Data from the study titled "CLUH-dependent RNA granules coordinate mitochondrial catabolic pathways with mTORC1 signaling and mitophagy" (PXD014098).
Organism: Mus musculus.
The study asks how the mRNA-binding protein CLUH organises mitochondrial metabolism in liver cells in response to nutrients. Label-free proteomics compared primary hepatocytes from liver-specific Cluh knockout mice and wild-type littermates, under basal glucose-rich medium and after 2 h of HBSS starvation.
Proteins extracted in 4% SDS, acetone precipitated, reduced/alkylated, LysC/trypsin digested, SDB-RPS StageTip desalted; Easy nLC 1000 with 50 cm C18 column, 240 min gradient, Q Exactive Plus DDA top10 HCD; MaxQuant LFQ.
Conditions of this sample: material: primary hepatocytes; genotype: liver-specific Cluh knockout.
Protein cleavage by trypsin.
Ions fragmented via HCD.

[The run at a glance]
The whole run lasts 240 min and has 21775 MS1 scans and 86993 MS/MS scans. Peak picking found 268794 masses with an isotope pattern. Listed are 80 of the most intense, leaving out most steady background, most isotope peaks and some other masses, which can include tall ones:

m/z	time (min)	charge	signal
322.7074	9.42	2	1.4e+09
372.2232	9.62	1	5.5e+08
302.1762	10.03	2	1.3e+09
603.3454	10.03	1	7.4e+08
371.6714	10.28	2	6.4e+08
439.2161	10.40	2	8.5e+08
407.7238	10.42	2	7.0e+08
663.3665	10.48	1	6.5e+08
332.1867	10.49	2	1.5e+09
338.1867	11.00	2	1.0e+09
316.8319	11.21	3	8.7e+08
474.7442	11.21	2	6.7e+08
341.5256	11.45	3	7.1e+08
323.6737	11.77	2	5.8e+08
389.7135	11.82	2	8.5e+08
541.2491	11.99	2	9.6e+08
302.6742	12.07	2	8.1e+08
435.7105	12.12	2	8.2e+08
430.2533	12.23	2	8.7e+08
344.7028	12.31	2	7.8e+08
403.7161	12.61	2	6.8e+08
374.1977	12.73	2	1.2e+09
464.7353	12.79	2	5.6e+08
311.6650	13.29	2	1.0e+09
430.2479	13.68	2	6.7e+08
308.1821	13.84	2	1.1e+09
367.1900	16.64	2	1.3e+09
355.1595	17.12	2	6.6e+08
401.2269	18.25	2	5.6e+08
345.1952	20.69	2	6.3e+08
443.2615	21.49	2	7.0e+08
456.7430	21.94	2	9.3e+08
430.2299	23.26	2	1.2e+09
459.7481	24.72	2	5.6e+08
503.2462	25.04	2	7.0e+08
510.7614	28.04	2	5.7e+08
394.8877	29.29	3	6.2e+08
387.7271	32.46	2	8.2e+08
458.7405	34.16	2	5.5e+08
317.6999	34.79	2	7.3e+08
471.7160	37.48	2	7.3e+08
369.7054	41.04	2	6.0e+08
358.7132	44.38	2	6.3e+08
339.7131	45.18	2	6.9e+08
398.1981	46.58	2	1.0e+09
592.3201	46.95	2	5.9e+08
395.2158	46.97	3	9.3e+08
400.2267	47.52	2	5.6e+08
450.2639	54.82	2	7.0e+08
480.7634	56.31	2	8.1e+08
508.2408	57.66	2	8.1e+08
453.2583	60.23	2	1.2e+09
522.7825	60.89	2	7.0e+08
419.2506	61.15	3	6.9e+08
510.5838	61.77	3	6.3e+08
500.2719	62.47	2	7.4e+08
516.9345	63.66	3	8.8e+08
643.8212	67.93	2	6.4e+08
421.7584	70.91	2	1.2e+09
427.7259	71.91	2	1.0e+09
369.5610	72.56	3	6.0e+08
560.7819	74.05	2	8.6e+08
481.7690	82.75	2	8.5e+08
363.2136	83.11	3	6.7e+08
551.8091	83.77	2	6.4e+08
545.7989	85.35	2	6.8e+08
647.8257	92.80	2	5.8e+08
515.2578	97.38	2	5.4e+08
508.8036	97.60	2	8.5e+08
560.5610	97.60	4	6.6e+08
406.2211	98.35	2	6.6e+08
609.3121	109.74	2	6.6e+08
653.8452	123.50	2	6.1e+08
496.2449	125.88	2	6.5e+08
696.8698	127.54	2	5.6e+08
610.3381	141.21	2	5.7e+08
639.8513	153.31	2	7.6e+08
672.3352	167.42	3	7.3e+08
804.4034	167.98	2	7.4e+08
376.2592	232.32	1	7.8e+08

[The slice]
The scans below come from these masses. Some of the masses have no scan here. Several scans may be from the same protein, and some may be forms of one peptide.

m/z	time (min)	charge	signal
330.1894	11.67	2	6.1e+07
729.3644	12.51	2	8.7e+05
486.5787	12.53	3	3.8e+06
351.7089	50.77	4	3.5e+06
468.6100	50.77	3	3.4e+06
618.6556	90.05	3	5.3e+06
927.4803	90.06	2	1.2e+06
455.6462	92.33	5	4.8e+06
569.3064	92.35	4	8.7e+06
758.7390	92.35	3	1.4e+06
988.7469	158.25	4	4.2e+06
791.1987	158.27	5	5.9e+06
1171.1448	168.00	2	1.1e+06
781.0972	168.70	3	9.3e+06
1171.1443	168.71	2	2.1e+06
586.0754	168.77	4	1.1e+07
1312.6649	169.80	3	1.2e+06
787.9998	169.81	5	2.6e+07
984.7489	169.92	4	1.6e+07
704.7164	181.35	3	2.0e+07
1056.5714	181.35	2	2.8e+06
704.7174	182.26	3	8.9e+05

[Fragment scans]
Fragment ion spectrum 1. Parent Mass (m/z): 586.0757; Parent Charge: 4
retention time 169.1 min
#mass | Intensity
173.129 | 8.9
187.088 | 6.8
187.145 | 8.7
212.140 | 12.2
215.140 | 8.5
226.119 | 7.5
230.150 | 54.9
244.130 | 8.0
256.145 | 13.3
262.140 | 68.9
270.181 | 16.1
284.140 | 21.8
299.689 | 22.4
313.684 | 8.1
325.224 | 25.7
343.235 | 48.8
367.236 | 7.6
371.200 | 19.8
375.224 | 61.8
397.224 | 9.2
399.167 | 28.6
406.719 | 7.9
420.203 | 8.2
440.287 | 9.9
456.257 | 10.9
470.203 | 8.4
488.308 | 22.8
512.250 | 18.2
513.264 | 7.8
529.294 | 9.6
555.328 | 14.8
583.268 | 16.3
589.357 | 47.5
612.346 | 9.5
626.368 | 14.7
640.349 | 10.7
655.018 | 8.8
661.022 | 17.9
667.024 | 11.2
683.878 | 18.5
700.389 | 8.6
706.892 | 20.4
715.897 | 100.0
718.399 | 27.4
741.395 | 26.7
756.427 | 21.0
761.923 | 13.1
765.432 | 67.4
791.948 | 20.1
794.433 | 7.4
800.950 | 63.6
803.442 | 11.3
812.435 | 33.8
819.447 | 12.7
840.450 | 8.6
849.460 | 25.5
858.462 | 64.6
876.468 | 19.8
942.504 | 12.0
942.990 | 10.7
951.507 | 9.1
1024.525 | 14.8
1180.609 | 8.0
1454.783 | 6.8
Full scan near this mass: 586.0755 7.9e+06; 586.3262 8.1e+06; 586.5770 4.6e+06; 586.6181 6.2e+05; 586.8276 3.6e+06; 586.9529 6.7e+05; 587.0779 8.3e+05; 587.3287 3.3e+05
Best candidate: TKLPWDAVGRLEVGTETIIDK
Est. probability: 99%
Source protein: Hydroxymethylglutaryl-CoA synthase, mitochondrial (Hmgcs2, P54869)
Peak annotations: {"TI-28 internal": 187.15, "b2-18": 212.14, "TI internal": 215.14, "b2": 230.15, "y2-18": 244.13, "PW-28 internal": 256.15, "y2": 262.14, "PW internal": 284.14, "b5^2": 313.68, "b3-18": 325.22, "b3": 343.24, "b6^2": 371.20, "y3": 375.22, "LPW internal": 397.22, "PWD internal": 399.17, "b7^2": 406.72, "b4": 440.29, "b8^2": 456.26, "PWDA internal": 470.20, "y4": 488.31, "LPWD internal": 512.25, "y5": 589.36, "b5": 626.37, "y18^3": 667.02, "b12^2": 683.88, "y6-18": 700.39, "y13-18^2": 706.89, "y13^2": 715.90, "y6": 718.40, "b6": 741.40, "y14-18^2": 756.43, "b14^2": 761.92, "y14^2": 765.43, "y15-18^2": 791.95, "y15^2": 800.95, "b15-18^2": 803.44, "b7": 812.44, "y7": 819.45, "y16-18^2": 849.46, "y16^2": 858.46, "y8": 876.47, "y17-18^2": 942.50, "y17-17^2": 942.99, "y17^2": 951.51}

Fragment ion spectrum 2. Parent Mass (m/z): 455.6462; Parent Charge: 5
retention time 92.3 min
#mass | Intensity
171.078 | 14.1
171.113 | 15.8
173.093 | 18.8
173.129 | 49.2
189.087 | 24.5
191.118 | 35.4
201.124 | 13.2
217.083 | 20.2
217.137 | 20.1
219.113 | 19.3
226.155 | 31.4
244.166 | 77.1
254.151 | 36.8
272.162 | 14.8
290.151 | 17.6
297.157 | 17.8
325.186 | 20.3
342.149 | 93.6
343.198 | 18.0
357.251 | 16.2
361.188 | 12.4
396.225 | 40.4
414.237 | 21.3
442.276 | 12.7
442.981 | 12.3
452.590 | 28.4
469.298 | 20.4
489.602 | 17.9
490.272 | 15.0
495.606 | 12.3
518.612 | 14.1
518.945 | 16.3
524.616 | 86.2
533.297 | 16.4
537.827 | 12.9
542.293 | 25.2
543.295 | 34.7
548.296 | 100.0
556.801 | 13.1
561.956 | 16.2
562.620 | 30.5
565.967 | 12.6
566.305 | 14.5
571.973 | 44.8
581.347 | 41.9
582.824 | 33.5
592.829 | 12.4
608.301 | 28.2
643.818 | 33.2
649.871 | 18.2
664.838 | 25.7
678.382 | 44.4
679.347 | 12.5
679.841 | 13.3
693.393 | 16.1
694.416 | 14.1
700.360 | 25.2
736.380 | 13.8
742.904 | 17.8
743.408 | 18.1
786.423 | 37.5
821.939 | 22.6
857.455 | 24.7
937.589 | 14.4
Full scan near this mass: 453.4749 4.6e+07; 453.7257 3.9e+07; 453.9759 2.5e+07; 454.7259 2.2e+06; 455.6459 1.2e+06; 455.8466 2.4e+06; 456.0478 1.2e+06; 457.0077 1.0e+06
Best candidate: ATVAAFAASEGHSHPRVVELPK
Est. probability: 99%
Source protein: Protein lin-7 homolog A (Lin7a, Q8JZS0) (or a close relative)
Peak annotations: {"VA internal": 171.11, "b2": 173.09, "TV-28 internal": 173.13, "SE-28 internal": 189.09, "AF-28 internal": 191.12, "TV internal": 201.12, "SE internal": 217.08, "AF internal": 219.11, "y2-18": 226.16, "y2": 244.17, "b3-18": 254.15, "b3": 272.16, "AAF internal": 290.15, "b4-18": 325.19, "b4": 343.20, "y3": 357.25, "AAFA internal": 361.19, "b5-18": 396.23, "b5": 414.24, "y12^3": 452.59, "y8^2": 469.30, "y13^3": 495.61, "y14^3": 524.62, "y9^2": 537.83, "b6-18": 543.30, "y15^3": 548.30, "y16^3": 571.97, "y10^2": 581.35, "y11^2": 649.87, "y12^2": 678.38, "y13^2": 742.90, "y13^2 iso1": 743.41, "y14^2": 786.42, "y15^2": 821.94, "y16^2": 857.46, "y8": 937.59}

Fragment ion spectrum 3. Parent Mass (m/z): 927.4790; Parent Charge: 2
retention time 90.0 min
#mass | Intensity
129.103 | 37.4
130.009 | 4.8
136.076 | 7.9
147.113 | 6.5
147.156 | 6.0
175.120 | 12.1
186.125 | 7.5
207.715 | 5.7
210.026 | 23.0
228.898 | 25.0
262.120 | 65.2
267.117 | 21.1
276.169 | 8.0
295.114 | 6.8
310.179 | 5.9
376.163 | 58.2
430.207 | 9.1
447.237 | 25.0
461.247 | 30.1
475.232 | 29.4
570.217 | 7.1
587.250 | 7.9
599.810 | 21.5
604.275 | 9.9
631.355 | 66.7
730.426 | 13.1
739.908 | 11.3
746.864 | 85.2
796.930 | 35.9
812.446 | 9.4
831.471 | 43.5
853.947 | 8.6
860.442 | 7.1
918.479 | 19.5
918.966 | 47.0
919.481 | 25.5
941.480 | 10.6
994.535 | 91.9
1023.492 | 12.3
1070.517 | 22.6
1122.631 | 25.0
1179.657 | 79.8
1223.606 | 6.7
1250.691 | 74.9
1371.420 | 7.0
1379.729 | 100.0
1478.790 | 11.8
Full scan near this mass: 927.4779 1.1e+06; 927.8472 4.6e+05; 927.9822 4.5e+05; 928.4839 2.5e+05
Best candidate: FNNVEAGKYTVGLGQTR
Est. probability: 99%
Source protein: Hydroxymethylglutaryl-CoA synthase, mitochondrial (Hmgcs2, P54869)
Peak annotations: {"immonium Y": 136.08, "y1": 175.12, "GK internal": 186.13, "b2": 262.12, "y2": 276.17, "b3": 376.16, "a4": 447.24, "y4": 461.25, "b4": 475.23, "b5-17": 587.25, "b5": 604.28, "y6": 631.36, "y7": 730.43, "y14^2": 739.91, "y15^2": 796.93, "y8": 831.47, "y16^2": 853.95, "p-18^2": 918.48, "p-17^2": 918.97, "y9": 994.54, "b9": 1023.49, "y10": 1122.63, "y11": 1179.66, "b11": 1223.61, "y12": 1250.69, "y13": 1379.73, "y14": 1478.79}

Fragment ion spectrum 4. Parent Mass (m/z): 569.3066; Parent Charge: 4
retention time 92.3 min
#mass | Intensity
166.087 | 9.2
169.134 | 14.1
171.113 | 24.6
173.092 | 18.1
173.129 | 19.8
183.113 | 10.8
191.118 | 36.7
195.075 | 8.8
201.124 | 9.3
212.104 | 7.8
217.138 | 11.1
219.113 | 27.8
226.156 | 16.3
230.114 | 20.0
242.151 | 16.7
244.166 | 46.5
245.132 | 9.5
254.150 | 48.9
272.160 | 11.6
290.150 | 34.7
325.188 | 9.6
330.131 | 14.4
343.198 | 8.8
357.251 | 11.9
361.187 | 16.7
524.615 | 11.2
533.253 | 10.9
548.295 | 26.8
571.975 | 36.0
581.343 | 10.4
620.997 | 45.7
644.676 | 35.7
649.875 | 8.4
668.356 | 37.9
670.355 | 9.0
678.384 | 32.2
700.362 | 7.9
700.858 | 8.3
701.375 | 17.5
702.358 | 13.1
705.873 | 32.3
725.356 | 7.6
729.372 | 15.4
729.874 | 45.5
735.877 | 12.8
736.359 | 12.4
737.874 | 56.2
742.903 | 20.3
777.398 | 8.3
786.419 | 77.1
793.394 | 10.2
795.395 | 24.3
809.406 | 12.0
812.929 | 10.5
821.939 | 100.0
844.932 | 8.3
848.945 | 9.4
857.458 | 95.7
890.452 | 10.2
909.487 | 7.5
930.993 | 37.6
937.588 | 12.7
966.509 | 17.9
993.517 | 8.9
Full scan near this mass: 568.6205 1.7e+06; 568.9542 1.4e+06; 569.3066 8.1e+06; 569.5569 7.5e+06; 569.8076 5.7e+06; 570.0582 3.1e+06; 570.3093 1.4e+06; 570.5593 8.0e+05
The same neutral mass as scan 2, at another charge and at about the same time. The peaks in common include that scan's y12^2, y13^2, y14^2, y14^3, y15^2, y15^3, y16^2 and y16^3.
Best candidate: ATVAAFAASEGHSHPRVVELPK
Est. probability: 99%
Source protein: Protein lin-7 homolog A (Lin7a, Q8JZS0) (or a close relative)
Peak annotations: {"VA internal": 171.11, "b2": 173.09, "TV-28 internal": 173.13, "TV-18 internal": 183.11, "AF-28 internal": 191.12, "TV internal": 201.12, "AAS-18 internal": 212.10, "AF internal": 219.11, "y2-18": 226.16, "AAS internal": 230.11, "VAA internal": 242.15, "y2": 244.17, "b3-18": 254.15, "b3": 272.16, "AAF internal": 290.15, "b4-18": 325.19, "b4": 343.20, "y3": 357.25, "AAFA internal": 361.19, "y14^3": 524.62, "y15^3": 548.30, "y16^3": 571.98, "y10^2": 581.34, "y17^3": 621.00, "y18^3": 644.68, "y11^2": 649.88, "y19^3": 668.36, "y12^2": 678.38, "y20^3": 701.38, "y13^2": 742.90, "y14^2": 786.42, "y15-18^2": 812.93, "y15^2": 821.94, "y16-17^2": 848.95, "y16^2": 857.46, "y17^2": 930.99, "y8": 937.59, "y18^2": 966.51, "y19-17^2": 993.52}

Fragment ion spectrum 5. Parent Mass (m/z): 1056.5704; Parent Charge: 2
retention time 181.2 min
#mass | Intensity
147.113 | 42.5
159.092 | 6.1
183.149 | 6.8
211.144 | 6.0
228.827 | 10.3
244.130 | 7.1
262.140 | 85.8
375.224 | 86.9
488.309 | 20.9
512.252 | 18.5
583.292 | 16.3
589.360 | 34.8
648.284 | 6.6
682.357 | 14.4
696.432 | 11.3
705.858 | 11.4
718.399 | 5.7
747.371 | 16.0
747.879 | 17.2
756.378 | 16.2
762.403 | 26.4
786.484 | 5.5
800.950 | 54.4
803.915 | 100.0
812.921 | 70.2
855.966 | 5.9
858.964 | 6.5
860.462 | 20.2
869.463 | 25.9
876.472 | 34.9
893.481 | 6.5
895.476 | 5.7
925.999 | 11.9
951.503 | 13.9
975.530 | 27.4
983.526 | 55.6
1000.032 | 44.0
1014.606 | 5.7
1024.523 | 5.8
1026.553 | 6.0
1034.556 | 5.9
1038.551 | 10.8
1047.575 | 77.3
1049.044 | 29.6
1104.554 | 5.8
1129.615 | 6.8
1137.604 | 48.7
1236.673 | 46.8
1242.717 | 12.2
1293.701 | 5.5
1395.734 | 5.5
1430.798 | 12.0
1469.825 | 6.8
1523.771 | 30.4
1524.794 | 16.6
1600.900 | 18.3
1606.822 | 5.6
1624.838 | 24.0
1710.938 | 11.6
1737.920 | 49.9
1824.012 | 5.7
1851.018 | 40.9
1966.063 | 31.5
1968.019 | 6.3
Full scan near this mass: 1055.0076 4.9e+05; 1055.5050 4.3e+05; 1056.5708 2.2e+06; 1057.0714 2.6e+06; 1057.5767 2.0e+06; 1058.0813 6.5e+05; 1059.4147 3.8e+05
Compared with scan 1, the neutral mass is about 229.15 Da lighter. The peaks in common include that scan's y2, y3, y4, y5, y6, y8, y15^2 and y17^2. Moved by the same mass: that scan's b4 to 211.14 (b2 here), b6 to 512.25 (b4 here), b7 to 583.29 (b5 here).
Best candidate: LPWDAVGRLEVGTETIIDK
Est. probability: 99%
Source protein: Hydroxymethylglutaryl-CoA synthase, mitochondrial (Hmgcs2, P54869)
Peak annotations: {"y1": 147.11, "immonium W": 159.09, "a2": 183.15, "b2": 211.14, "y2-18": 244.13, "y2": 262.14, "y3": 375.22, "y4": 488.31, "b4": 512.25, "b5": 583.29, "y5": 589.36, "b6": 682.36, "y6": 718.40, "b14^2": 762.40, "y15^2": 800.95, "b15-18^2": 803.92, "b15^2": 812.92, "b16-18^2": 860.46, "b16^2": 869.46, "y8": 876.47, "b8": 895.48, "b17^2": 926.00, "y17^2": 951.50, "y9": 975.53, "b18^2": 983.53, "y18^2": 1000.03, "p-18^2": 1047.58, "b10": 1137.60, "b11": 1236.67, "b12": 1293.70, "y13": 1430.80, "b14": 1523.77, "y15": 1600.90, "b15-18": 1606.82, "b15": 1624.84, "b16": 1737.92, "b17": 1851.02}

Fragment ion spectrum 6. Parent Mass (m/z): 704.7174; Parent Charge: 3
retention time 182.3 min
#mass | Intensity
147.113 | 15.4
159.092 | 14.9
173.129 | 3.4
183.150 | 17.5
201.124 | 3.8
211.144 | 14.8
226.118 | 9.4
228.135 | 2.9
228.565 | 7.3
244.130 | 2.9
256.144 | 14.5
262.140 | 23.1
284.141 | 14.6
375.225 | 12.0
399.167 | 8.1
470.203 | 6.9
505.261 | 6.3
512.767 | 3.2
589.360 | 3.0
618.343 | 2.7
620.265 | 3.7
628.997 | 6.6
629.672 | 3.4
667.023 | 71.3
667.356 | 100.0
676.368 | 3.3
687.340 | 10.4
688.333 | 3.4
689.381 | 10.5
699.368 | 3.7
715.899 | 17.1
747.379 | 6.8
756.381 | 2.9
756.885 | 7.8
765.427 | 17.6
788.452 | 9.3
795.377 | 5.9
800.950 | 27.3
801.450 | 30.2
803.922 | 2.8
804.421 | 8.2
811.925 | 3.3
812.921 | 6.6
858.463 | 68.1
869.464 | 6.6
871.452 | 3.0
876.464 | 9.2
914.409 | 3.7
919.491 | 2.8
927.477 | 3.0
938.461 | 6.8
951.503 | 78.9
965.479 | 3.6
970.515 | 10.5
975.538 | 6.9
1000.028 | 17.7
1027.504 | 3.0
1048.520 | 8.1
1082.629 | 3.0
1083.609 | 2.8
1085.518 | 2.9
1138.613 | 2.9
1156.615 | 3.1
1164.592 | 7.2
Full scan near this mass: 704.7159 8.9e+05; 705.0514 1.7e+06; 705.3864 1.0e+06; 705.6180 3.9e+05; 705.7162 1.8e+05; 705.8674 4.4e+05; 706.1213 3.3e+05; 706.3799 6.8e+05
The same neutral mass as scan 5, in a different charge state. The peaks in common include that scan's y2, y3, y5, y8, y9, y15^2, y17^2 and y18^2.
Best candidate: LPWDAVGRLEVGTETIIDK
Est. probability: 99%
Source protein: Hydroxymethylglutaryl-CoA synthase, mitochondrial (Hmgcs2, P54869)
Peak annotations: {"y1": 147.11, "immonium W": 159.09, "a2": 183.15, "b2": 211.14, "AVG internal": 228.14, "y2-18": 244.13, "PW-28 internal": 256.14, "y2": 262.14, "PW internal": 284.14, "y3": 375.23, "PWD internal": 399.17, "PWDA internal": 470.20, "y5": 589.36, "y18^3": 667.02, "y18^3 iso1": 667.36, "y13^2": 715.90, "y14^2": 765.43, "y15^2": 800.95, "y15^2 iso1": 801.45, "b15-18^2": 803.92, "b15^2": 812.92, "y16^2": 858.46, "b16^2": 869.46, "y8": 876.46, "y17^2": 951.50, "y9": 975.54, "y18^2": 1000.03}

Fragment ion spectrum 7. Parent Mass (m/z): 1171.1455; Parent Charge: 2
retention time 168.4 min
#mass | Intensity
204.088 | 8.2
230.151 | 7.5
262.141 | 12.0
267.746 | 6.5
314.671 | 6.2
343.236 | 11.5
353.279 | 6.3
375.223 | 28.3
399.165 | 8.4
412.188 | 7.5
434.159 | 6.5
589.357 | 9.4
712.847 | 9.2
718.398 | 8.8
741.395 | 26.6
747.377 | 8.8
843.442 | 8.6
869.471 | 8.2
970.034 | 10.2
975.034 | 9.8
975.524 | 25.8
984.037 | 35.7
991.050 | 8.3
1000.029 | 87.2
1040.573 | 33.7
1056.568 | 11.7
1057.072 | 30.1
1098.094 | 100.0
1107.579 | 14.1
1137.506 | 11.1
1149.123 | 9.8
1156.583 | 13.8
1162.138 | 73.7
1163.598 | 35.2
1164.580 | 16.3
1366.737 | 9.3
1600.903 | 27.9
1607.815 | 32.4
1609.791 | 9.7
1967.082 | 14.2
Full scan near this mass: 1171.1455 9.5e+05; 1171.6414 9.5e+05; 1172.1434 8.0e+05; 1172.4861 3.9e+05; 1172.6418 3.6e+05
Same neutral mass as scan 1, at another charge. Recurring here: that scan's b2, b3, b6, y2, y3, y5 and y6.
Best candidate: TKLPWDAVGRLEVGTETIIDK
Est. probability: 90%
Source protein: Hydroxymethylglutaryl-CoA synthase, mitochondrial (Hmgcs2, P54869)
Peak annotations: {"b2": 230.15, "y2": 262.14, "b3": 343.24, "y3": 375.22, "PWD internal": 399.17, "y5": 589.36, "y6": 718.40, "b6": 741.40, "b18-18^2": 975.03, "y9": 975.52, "b18^2": 984.04, "y18^2": 1000.03, "b19^2": 1040.57, "y19^2": 1056.57, "b20^2": 1098.09, "b10-17": 1107.58, "p-18^2": 1162.14, "b12": 1366.74, "y15": 1600.90, "b18": 1967.08}

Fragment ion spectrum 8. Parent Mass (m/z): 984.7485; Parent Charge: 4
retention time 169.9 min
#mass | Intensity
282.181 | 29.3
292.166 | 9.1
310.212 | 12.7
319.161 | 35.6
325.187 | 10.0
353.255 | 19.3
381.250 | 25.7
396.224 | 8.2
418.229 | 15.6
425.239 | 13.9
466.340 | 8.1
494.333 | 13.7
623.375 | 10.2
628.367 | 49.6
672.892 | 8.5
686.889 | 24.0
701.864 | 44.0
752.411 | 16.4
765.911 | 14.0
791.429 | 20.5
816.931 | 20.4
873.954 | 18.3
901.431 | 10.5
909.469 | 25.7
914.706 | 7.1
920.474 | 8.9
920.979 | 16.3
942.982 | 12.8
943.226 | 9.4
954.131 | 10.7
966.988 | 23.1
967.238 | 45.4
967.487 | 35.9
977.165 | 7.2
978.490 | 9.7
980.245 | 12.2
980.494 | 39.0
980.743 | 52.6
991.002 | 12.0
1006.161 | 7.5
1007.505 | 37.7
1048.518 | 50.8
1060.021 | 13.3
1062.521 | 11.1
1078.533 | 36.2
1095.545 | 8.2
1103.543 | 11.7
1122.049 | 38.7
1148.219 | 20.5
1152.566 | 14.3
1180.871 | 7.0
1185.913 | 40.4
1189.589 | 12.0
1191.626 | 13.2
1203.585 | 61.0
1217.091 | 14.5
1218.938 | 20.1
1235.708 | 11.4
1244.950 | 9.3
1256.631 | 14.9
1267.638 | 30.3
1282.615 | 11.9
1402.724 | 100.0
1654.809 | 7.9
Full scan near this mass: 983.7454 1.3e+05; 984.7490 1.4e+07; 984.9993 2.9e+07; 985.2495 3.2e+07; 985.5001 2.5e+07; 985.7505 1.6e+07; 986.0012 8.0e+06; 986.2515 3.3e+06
Best candidate: APLVLEQGLRGTHMENAYDFYKPNLASEYPLVDGK
Est. probability: 99%
Source protein: Hydroxymethylglutaryl-CoA synthase, mitochondrial (Hmgcs2, P54869)
Peak annotations: {"b3": 282.18, "YK internal": 292.17, "PLV internal": 310.21, "y3": 319.16, "PNL internal": 325.19, "a4": 353.26, "b4": 381.25, "PNLA internal": 396.22, "y4": 418.23, "PLVD internal": 425.24, "a5": 466.34, "b5": 494.33, "b6": 623.38, "y6": 628.37, "b13^2": 686.89, "y13^2": 701.86, "b14^2": 752.41, "y14^2": 765.91, "y7": 791.43, "b15^2": 816.93, "b16^2": 873.95, "b17^2": 909.47, "y8": 920.47, "y16^2": 920.98, "y34^4": 966.99, "y34^4 iso1": 967.24, "y34^4 iso2": 967.49, "b26^3": 977.17, "y17^2": 978.49, "p-18^4": 980.25, "p-17^4": 980.49, "p-17^4 iso1": 980.74, "b18^2": 991.00, "y9": 1007.51, "b19^2": 1048.52, "y18^2": 1060.02, "y28^3": 1062.52, "y10": 1078.53, "y19^2": 1095.55, "b29^3": 1103.54, "b20^2": 1122.05, "y30^3": 1148.22, "y20^2": 1152.57, "y31^3": 1185.91, "y11": 1191.63, "b21^2": 1203.59, "y21^2": 1217.09, "y32^3": 1218.94, "b12": 1235.71, "b33^3": 1244.95, "y33^3": 1256.63, "b22^2": 1267.64, "y22^2": 1282.62, "y13": 1402.72, "b29^2": 1654.81}

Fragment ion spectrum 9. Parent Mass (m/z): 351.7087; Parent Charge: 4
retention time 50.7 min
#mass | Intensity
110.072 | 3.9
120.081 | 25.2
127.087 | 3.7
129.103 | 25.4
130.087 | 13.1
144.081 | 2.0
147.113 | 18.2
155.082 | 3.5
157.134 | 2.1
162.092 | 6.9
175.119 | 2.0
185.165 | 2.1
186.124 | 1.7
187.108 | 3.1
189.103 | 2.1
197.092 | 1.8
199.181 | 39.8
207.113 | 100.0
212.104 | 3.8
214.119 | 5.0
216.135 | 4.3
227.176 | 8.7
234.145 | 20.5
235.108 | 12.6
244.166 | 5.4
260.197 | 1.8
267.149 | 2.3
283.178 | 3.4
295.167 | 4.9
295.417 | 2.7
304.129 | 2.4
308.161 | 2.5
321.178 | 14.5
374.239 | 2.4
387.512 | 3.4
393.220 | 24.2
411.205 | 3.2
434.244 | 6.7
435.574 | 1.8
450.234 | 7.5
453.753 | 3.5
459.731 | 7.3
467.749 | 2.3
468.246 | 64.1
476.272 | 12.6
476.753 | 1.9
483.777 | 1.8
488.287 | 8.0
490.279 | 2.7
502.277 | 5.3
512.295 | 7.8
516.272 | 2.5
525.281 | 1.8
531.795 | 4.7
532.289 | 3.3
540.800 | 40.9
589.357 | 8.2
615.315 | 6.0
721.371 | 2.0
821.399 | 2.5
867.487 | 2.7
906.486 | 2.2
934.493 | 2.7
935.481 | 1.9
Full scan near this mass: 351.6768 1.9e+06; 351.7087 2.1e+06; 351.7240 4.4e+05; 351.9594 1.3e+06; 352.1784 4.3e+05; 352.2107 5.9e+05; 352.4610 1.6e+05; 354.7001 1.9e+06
Best candidate: IIPGGVAERHGGLK
Est. probability: 98%
Source protein: Protein lin-7 homolog A (Lin7a, Q8JZS0)
Peak annotations: {"immonium H": 110.07, "y1-18": 129.10, "y1-17": 130.09, "y1": 147.11, "a2": 199.18, "PGG internal": 212.10, "GGV internal": 214.12, "b2": 227.18, "y2": 260.20, "y12^4": 295.17, "y12^4 iso1": 295.42, "y4": 374.24, "y12^3": 393.22, "y8^2": 434.24, "y9^2": 483.78, "y10^2": 512.30, "y11-18^2": 531.80, "y11-17^2": 532.29, "y11^2": 540.80, "y8": 867.49}

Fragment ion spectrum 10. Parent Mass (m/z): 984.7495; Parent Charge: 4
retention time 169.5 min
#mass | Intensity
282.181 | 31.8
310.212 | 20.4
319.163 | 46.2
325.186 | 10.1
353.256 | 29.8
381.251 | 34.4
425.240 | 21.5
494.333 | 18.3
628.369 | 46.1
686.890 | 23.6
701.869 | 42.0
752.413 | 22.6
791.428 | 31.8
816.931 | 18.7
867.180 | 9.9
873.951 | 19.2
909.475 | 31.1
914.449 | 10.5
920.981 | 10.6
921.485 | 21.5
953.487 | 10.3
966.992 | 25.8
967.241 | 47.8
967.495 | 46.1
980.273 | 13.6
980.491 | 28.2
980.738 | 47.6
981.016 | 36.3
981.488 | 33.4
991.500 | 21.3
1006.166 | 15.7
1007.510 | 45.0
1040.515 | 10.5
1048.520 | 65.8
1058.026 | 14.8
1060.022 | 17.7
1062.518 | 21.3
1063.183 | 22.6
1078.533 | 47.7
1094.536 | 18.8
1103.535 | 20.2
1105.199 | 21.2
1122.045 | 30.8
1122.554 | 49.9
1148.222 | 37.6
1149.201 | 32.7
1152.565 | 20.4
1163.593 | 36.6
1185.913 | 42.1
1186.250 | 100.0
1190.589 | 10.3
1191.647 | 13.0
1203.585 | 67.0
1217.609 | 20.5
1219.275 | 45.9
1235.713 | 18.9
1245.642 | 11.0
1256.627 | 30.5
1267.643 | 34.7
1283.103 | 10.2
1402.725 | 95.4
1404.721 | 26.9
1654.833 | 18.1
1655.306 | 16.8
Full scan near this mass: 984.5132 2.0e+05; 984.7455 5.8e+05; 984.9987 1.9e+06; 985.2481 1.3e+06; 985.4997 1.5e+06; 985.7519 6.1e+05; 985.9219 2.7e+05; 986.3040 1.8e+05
The same precursor as scan 8 and at about the same time. Recurring here: that scan's y16^2, y18^2, y20^2, y28^3, y30^3, y31^3, y33^3 and y34^4.
Best candidate: APLVLEQGLRGTHMENAYDFYKPNLASEYPLVDGK
Est. probability: 99%
Source protein: Hydroxymethylglutaryl-CoA synthase, mitochondrial (Hmgcs2, P54869)
Peak annotations: {"b3": 282.18, "PLV internal": 310.21, "y3": 319.16, "PNL internal": 325.19, "a4": 353.26, "b4": 381.25, "PLVD internal": 425.24, "b5": 494.33, "y6": 628.37, "b13^2": 686.89, "y13^2": 701.87, "b14^2": 752.41, "y7": 791.43, "b15^2": 816.93, "b16^2": 873.95, "b17^2": 909.48, "y16^2": 920.98, "y16^2 iso1": 921.49, "b25^3": 953.49, "y34^4": 966.99, "y34^4 iso1": 967.24, "y34^4 iso2": 967.50, "p-17^4": 980.49, "p-17^4 iso1": 980.74, "b27^3": 1006.17, "y9": 1007.51, "b19^2": 1048.52, "y18^2": 1060.02, "y28^3": 1062.52, "y10": 1078.53, "b29^3": 1103.54, "y29^3": 1105.20, "b20^2": 1122.05, "b20^2 iso1": 1122.55, "y30^3": 1148.22, "y20^2": 1152.57, "y31^3": 1185.91, "y31^3 iso1": 1186.25, "y11": 1191.65, "b21^2": 1203.59, "b12": 1235.71, "y33^3": 1256.63, "b22^2": 1267.64, "y13": 1402.73, "b29^2": 1654.83}

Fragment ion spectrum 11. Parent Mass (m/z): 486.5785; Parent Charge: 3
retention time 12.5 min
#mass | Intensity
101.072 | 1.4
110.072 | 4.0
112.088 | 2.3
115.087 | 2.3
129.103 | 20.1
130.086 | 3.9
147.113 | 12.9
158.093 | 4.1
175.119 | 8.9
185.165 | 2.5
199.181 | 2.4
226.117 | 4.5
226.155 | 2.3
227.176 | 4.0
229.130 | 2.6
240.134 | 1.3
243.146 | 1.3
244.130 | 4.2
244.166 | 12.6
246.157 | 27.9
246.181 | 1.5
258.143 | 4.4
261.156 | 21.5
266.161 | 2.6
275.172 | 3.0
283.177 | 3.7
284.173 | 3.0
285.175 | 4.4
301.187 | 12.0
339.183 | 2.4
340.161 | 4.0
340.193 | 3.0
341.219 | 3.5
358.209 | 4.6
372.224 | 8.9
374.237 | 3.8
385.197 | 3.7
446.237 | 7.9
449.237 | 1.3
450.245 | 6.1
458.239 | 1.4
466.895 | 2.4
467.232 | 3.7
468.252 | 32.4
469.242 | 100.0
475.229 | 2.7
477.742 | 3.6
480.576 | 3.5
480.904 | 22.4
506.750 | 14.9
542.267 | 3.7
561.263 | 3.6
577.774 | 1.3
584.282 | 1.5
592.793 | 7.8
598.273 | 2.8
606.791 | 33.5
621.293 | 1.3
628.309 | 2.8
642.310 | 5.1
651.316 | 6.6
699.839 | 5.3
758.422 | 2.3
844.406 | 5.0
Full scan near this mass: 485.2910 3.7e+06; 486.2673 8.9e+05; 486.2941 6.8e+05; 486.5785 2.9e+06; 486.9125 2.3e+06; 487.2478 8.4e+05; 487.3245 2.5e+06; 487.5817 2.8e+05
Best candidate: RNNLNREDAEAR
Est. probability: 99%
Source protein: Dephospho-CoA kinase domain-containing protein (Dcakd, Q8BHC4)
Peak annotations: {"immonium R-17": 112.09, "y1-17": 158.09, "y1": 175.12, "y2-17": 229.13, "y2": 246.16, "b3": 385.20, "y4": 446.24, "b7^2": 449.24, "p-18^3": 480.58, "p-17^3": 480.90, "b8^2": 506.75, "b9^2": 542.27, "y5": 561.26, "b10-17^2": 598.27, "b10^2": 606.79, "b11^2": 642.31, "y11^2": 651.32}

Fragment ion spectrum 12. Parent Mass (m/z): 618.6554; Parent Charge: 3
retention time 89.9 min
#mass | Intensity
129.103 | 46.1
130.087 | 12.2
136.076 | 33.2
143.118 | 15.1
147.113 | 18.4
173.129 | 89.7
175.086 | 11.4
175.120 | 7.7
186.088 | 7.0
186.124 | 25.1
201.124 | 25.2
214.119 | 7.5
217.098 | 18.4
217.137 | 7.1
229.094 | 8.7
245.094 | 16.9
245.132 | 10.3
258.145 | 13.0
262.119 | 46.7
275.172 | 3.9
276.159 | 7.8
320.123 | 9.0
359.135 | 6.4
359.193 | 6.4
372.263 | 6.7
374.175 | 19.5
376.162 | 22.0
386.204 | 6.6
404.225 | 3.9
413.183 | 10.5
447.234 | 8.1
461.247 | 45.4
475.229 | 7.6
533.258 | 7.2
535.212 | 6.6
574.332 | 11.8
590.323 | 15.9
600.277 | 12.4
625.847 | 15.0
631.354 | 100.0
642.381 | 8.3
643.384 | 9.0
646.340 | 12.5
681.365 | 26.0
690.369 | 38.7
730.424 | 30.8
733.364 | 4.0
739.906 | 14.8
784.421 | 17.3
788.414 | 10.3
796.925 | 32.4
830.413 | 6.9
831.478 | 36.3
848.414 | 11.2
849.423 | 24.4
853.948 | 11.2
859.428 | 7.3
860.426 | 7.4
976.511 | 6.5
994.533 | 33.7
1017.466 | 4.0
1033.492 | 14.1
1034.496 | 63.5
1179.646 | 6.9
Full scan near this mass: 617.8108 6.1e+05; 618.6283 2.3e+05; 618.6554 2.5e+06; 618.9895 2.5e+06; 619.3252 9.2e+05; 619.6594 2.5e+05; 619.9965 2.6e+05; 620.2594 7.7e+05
The same neutral mass as scan 3, in a different charge state and at about the same time. Shared peaks include that scan's y6, y7, y8, y9, y11, y14^2, y15^2 and y16^2.
Best candidate: FNNVEAGKYTVGLGQTR
Est. probability: 99%
Source protein: Hydroxymethylglutaryl-CoA synthase, mitochondrial (Hmgcs2, P54869)
Peak annotations: {"immonium Y": 136.08, "TV-28 internal": 173.13, "y1": 175.12, "GQ internal": 186.09, "GK internal": 186.12, "TV internal": 201.12, "NV internal": 214.12, "NN internal": 229.09, "b2-17": 245.09, "TVG internal": 258.15, "b2": 262.12, "b3-17": 359.14, "b3": 376.16, "EAGK internal": 386.20, "y3": 404.23, "a4": 447.23, "y4": 461.25, "b4": 475.23, "y5": 574.33, "y11^2": 590.32, "y12^2": 625.85, "y6": 631.35, "y13-18^2": 681.37, "y13^2": 690.37, "y7": 730.42, "y14^2": 739.91, "y15-17^2": 788.41, "y15^2": 796.93, "y8": 831.48, "y16^2": 853.95, "b8": 860.43, "y9": 994.53, "y11": 1179.65}

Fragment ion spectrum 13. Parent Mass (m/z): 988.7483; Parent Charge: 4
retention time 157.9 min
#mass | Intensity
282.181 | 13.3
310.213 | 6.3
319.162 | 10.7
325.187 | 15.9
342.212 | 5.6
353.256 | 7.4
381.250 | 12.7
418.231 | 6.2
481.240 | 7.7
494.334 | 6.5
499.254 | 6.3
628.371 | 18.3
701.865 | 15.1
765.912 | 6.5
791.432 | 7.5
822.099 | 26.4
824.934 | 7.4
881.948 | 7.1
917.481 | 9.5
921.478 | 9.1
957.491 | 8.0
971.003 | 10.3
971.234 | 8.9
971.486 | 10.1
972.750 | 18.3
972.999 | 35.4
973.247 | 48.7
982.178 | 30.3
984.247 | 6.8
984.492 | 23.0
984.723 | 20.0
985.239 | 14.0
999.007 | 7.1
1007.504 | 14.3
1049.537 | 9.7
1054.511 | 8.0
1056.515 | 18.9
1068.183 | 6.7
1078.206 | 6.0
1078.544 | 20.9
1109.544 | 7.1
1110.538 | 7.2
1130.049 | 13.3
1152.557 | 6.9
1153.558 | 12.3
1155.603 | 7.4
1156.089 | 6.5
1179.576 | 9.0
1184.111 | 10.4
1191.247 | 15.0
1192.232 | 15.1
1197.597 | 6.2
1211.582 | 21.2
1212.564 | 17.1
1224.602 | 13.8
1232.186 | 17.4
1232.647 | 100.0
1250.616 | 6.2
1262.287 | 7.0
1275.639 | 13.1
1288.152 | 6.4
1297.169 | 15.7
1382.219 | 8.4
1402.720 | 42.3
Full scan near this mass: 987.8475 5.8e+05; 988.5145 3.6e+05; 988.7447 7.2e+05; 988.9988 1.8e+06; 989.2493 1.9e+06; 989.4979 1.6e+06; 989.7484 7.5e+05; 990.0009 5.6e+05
Relative to scan 10, the neutral mass is about 16.00 Da heavier. The peaks in common include that scan's y3, y6, y7, y9, y10, y13, y13^2 and y20^2. Shifted by that mass, divided by the ion's charge: scan 10's b15^2 to 824.93, b16^2 to 881.95, b17^2 to 917.48, b19^2 to 1056.52, b20^2 to 1130.05.
Best candidate: APLVLEQGLRGTHM(+15.99)ENAYDFYKPNLASEYPLVDGK
Est. probability: 99%
Source protein: Hydroxymethylglutaryl-CoA synthase, mitochondrial (Hmgcs2, P54869)
Peak annotations: {"b3": 282.18, "PLV internal": 310.21, "y3": 319.16, "PNL internal": 325.19, "a4": 353.26, "b4": 381.25, "y4": 418.23, "b5": 494.33, "y6": 628.37, "y13^2": 701.87, "y14^2": 765.91, "y7": 791.43, "b15^2": 824.93, "b16^2": 881.95, "b17^2": 917.48, "p-64^4": 972.75, "p-64^4 iso1": 973.00, "p-64^4 iso2": 973.25, "p-18^4": 984.25, "p-17^4": 984.49, "b18^2": 999.01, "y9": 1007.50, "b28^3": 1054.51, "b19^2": 1056.52, "y10": 1078.54, "y29^3": 1110.54, "b20^2": 1130.05, "y20^2": 1152.56, "y30^3": 1153.56, "y31^3": 1191.25, "b21^2": 1211.58, "b22^2": 1275.64, "y13": 1402.72}

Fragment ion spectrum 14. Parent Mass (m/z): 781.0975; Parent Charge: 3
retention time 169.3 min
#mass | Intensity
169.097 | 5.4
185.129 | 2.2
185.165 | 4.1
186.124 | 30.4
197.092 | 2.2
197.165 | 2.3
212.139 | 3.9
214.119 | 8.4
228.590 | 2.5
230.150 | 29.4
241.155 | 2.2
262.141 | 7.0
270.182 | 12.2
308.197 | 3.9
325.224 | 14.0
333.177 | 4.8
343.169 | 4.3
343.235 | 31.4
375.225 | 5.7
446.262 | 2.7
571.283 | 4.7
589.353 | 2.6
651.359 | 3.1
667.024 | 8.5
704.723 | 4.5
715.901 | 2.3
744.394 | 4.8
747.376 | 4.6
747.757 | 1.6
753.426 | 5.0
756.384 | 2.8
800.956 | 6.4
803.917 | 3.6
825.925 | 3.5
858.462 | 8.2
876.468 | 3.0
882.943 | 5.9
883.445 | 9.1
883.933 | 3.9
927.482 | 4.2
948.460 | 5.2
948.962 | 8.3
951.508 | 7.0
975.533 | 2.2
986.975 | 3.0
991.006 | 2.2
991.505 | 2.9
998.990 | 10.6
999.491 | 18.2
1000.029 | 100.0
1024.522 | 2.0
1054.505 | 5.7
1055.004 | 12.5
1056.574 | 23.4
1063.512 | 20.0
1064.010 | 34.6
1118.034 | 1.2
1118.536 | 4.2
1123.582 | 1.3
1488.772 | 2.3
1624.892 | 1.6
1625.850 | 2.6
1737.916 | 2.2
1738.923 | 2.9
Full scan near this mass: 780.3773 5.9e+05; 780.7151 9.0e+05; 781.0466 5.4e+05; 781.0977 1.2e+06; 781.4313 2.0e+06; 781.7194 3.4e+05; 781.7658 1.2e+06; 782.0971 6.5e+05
The same neutral mass as scan 1, in a different charge state and at about the same time. The peaks in common include that scan's y3, y5, y8, y13^2, y15^2, y16^2, y17^2 and y18^3.
Best candidate: TKLPWDAVGRLEVGTETIIDK
Est. probability: 99%
Source protein: Hydroxymethylglutaryl-CoA synthase, mitochondrial (Hmgcs2, P54869)
Peak annotations: {"b2-18": 212.14, "b2": 230.15, "y2": 262.14, "b3-18": 325.22, "b3": 343.24, "y3": 375.23, "y5": 589.35, "y18^3": 667.02, "y13^2": 715.90, "y15^2": 800.96, "y16^2": 858.46, "y8": 876.47, "b17^2": 927.48, "y17^2": 951.51, "y9": 975.53, "y18-17^2": 991.51, "y18^2": 1000.03, "y19^2": 1056.57}

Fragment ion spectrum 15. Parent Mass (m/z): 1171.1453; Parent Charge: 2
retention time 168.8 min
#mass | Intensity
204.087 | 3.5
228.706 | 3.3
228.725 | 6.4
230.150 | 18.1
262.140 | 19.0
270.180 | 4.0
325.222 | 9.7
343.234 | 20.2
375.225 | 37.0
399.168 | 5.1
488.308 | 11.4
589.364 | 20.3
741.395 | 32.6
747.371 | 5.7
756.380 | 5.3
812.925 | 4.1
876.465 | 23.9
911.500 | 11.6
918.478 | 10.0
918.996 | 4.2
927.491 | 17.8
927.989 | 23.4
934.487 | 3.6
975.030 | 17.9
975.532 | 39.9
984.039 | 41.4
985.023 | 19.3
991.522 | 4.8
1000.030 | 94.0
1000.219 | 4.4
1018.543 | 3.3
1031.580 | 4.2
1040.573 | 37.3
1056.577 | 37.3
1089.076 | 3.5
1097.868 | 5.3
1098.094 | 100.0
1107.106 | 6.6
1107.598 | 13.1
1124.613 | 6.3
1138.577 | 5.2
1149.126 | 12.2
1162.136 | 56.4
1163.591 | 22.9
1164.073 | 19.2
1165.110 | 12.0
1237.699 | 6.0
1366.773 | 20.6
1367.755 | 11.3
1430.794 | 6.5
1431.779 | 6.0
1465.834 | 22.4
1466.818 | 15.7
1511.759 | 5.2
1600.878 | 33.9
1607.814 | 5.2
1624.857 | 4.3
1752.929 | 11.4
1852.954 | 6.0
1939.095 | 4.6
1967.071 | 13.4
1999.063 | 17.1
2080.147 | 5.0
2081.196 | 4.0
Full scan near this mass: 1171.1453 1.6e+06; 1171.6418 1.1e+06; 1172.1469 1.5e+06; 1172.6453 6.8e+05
The same precursor as scan 7 and at about the same time. Recurring here: that scan's b20^2, y2, y3, y5, y9, y15, y18^2 and y19^2.
Best candidate: TKLPWDAVGRLEVGTETIIDK
Est. probability: 99%
Source protein: Hydroxymethylglutaryl-CoA synthase, mitochondrial (Hmgcs2, P54869)
Peak annotations: {"b2": 230.15, "y2": 262.14, "b3-18": 325.22, "b3": 343.23, "y3": 375.23, "PWD internal": 399.17, "y4": 488.31, "y5": 589.36, "b6": 741.40, "y8": 876.47, "b8": 911.50, "b17-18^2": 918.48, "b17-17^2": 919.00, "b17^2": 927.49, "b17^2 iso1": 927.99, "b18-18^2": 975.03, "y9": 975.53, "b18^2": 984.04, "y18-17^2": 991.52, "y18^2": 1000.03, "b19-18^2": 1031.58, "b19^2": 1040.57, "y19^2": 1056.58, "b20-18^2": 1089.08, "b20^2": 1098.09, "b10-17": 1107.60, "b10": 1124.61, "p-18^2": 1162.14, "b11": 1237.70, "b12": 1366.77, "y13": 1430.79, "b13": 1465.83, "y15": 1600.88, "b16": 1752.93, "b18": 1967.07, "y18": 1999.06, "b19": 2080.15}

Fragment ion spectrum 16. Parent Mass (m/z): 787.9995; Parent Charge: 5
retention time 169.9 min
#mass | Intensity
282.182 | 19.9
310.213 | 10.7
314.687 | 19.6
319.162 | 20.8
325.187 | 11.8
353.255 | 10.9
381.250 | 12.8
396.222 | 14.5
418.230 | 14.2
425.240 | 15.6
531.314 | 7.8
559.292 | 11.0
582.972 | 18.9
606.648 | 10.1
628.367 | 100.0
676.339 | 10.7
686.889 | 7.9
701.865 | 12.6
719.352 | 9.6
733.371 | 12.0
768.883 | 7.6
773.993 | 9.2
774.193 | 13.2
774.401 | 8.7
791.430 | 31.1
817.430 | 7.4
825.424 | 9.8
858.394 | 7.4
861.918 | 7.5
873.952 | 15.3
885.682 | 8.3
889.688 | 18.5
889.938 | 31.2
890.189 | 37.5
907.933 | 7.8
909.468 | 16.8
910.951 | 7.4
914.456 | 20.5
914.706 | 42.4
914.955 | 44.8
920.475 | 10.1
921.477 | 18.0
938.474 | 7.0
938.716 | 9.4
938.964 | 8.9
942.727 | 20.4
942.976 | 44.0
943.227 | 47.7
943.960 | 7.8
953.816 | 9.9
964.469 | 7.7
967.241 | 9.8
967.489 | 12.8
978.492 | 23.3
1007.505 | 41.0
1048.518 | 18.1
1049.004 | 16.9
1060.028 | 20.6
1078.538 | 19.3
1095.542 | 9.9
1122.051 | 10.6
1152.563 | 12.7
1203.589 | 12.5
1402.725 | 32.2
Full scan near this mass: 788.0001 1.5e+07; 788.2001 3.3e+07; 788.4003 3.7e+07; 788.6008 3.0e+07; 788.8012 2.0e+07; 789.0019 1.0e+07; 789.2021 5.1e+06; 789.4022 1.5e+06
Same neutral mass as scan 8, in a different charge state and at about the same time. Recurring here: that scan's y9, y10, y13, y13^2, y17^2, y18^2, y19^2 and y20^2.
Best candidate: APLVLEQGLRGTHMENAYDFYKPNLASEYPLVDGK
Est. probability: 99%
Source protein: Hydroxymethylglutaryl-CoA synthase, mitochondrial (Hmgcs2, P54869)
Peak annotations: {"b3": 282.18, "PLV internal": 310.21, "y6^2": 314.69, "y3": 319.16, "PNL internal": 325.19, "a4": 353.26, "b4": 381.25, "y7^2": 396.22, "y4": 418.23, "PLVD internal": 425.24, "y5": 531.31, "b16^3": 582.97, "b17^3": 606.65, "y6": 628.37, "b13^2": 686.89, "y13^2": 701.87, "y7-17": 774.40, "y7": 791.43, "b16^2": 873.95, "b17^2": 909.47, "y8": 920.48, "y17^2": 978.49, "y9": 1007.51, "b19^2": 1048.52, "y18^2": 1060.03, "y10": 1078.54, "y19^2": 1095.54, "b20^2": 1122.05, "y20^2": 1152.56, "b21^2": 1203.59, "y13": 1402.73}

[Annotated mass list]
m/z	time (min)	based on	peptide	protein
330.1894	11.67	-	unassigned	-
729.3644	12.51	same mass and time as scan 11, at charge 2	RNNLNREDAEAR	Dcakd
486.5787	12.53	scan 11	RNNLNREDAEAR	Dcakd
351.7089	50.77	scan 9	IIPGGVAERHGGLK	Lin7a
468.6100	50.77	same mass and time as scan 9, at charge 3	IIPGGVAERHGGLK	Lin7a
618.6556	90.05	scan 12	FNNVEAGKYTVGLGQTR	Hmgcs2
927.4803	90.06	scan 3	FNNVEAGKYTVGLGQTR	Hmgcs2
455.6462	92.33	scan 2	ATVAAFAASEGHSHPRVVELPK	Lin7a (or a close relative)
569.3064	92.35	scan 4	ATVAAFAASEGHSHPRVVELPK	Lin7a (or a close relative)
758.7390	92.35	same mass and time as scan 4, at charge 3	ATVAAFAASEGHSHPRVVELPK	Lin7a (or a close relative)
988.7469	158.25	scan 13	APLVLEQGLRGTHM(+15.99)ENAYDFYKPNLASEYPLVDGK	Hmgcs2
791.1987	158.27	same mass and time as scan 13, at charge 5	APLVLEQGLRGTHM(+15.99)ENAYDFYKPNLASEYPLVDGK	Hmgcs2
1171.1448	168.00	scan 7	TKLPWDAVGRLEVGTETIIDK	Hmgcs2
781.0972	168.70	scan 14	TKLPWDAVGRLEVGTETIIDK	Hmgcs2
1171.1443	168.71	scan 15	TKLPWDAVGRLEVGTETIIDK	Hmgcs2
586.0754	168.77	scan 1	TKLPWDAVGRLEVGTETIIDK	Hmgcs2
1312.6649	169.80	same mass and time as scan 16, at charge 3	APLVLEQGLRGTHMENAYDFYKPNLASEYPLVDGK	Hmgcs2
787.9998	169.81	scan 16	APLVLEQGLRGTHMENAYDFYKPNLASEYPLVDGK	Hmgcs2
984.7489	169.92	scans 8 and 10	APLVLEQGLRGTHMENAYDFYKPNLASEYPLVDGK	Hmgcs2
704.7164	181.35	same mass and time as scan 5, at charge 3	LPWDAVGRLEVGTETIIDK	Hmgcs2
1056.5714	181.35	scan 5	LPWDAVGRLEVGTETIIDK	Hmgcs2
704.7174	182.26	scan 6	LPWDAVGRLEVGTETIIDK	Hmgcs2

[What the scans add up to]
- Scans 1, 3, 5, 6, 7, 8, 10, 12, 13, 14, 15 and 16: 4 peptides of Hydroxymethylglutaryl-CoA synthase, mitochondrial (Hmgcs2, P54869). These scans cover residues 76-92, 117-137 and 222-256 of its 508 residues.
- Scans 2, 4 and 9: 2 peptides of Protein lin-7 homolog A (Lin7a, Q8JZS0). These scans cover residues 92-113 and 137-150 of its 233 residues. 1 of the peptides could also come from a close relative.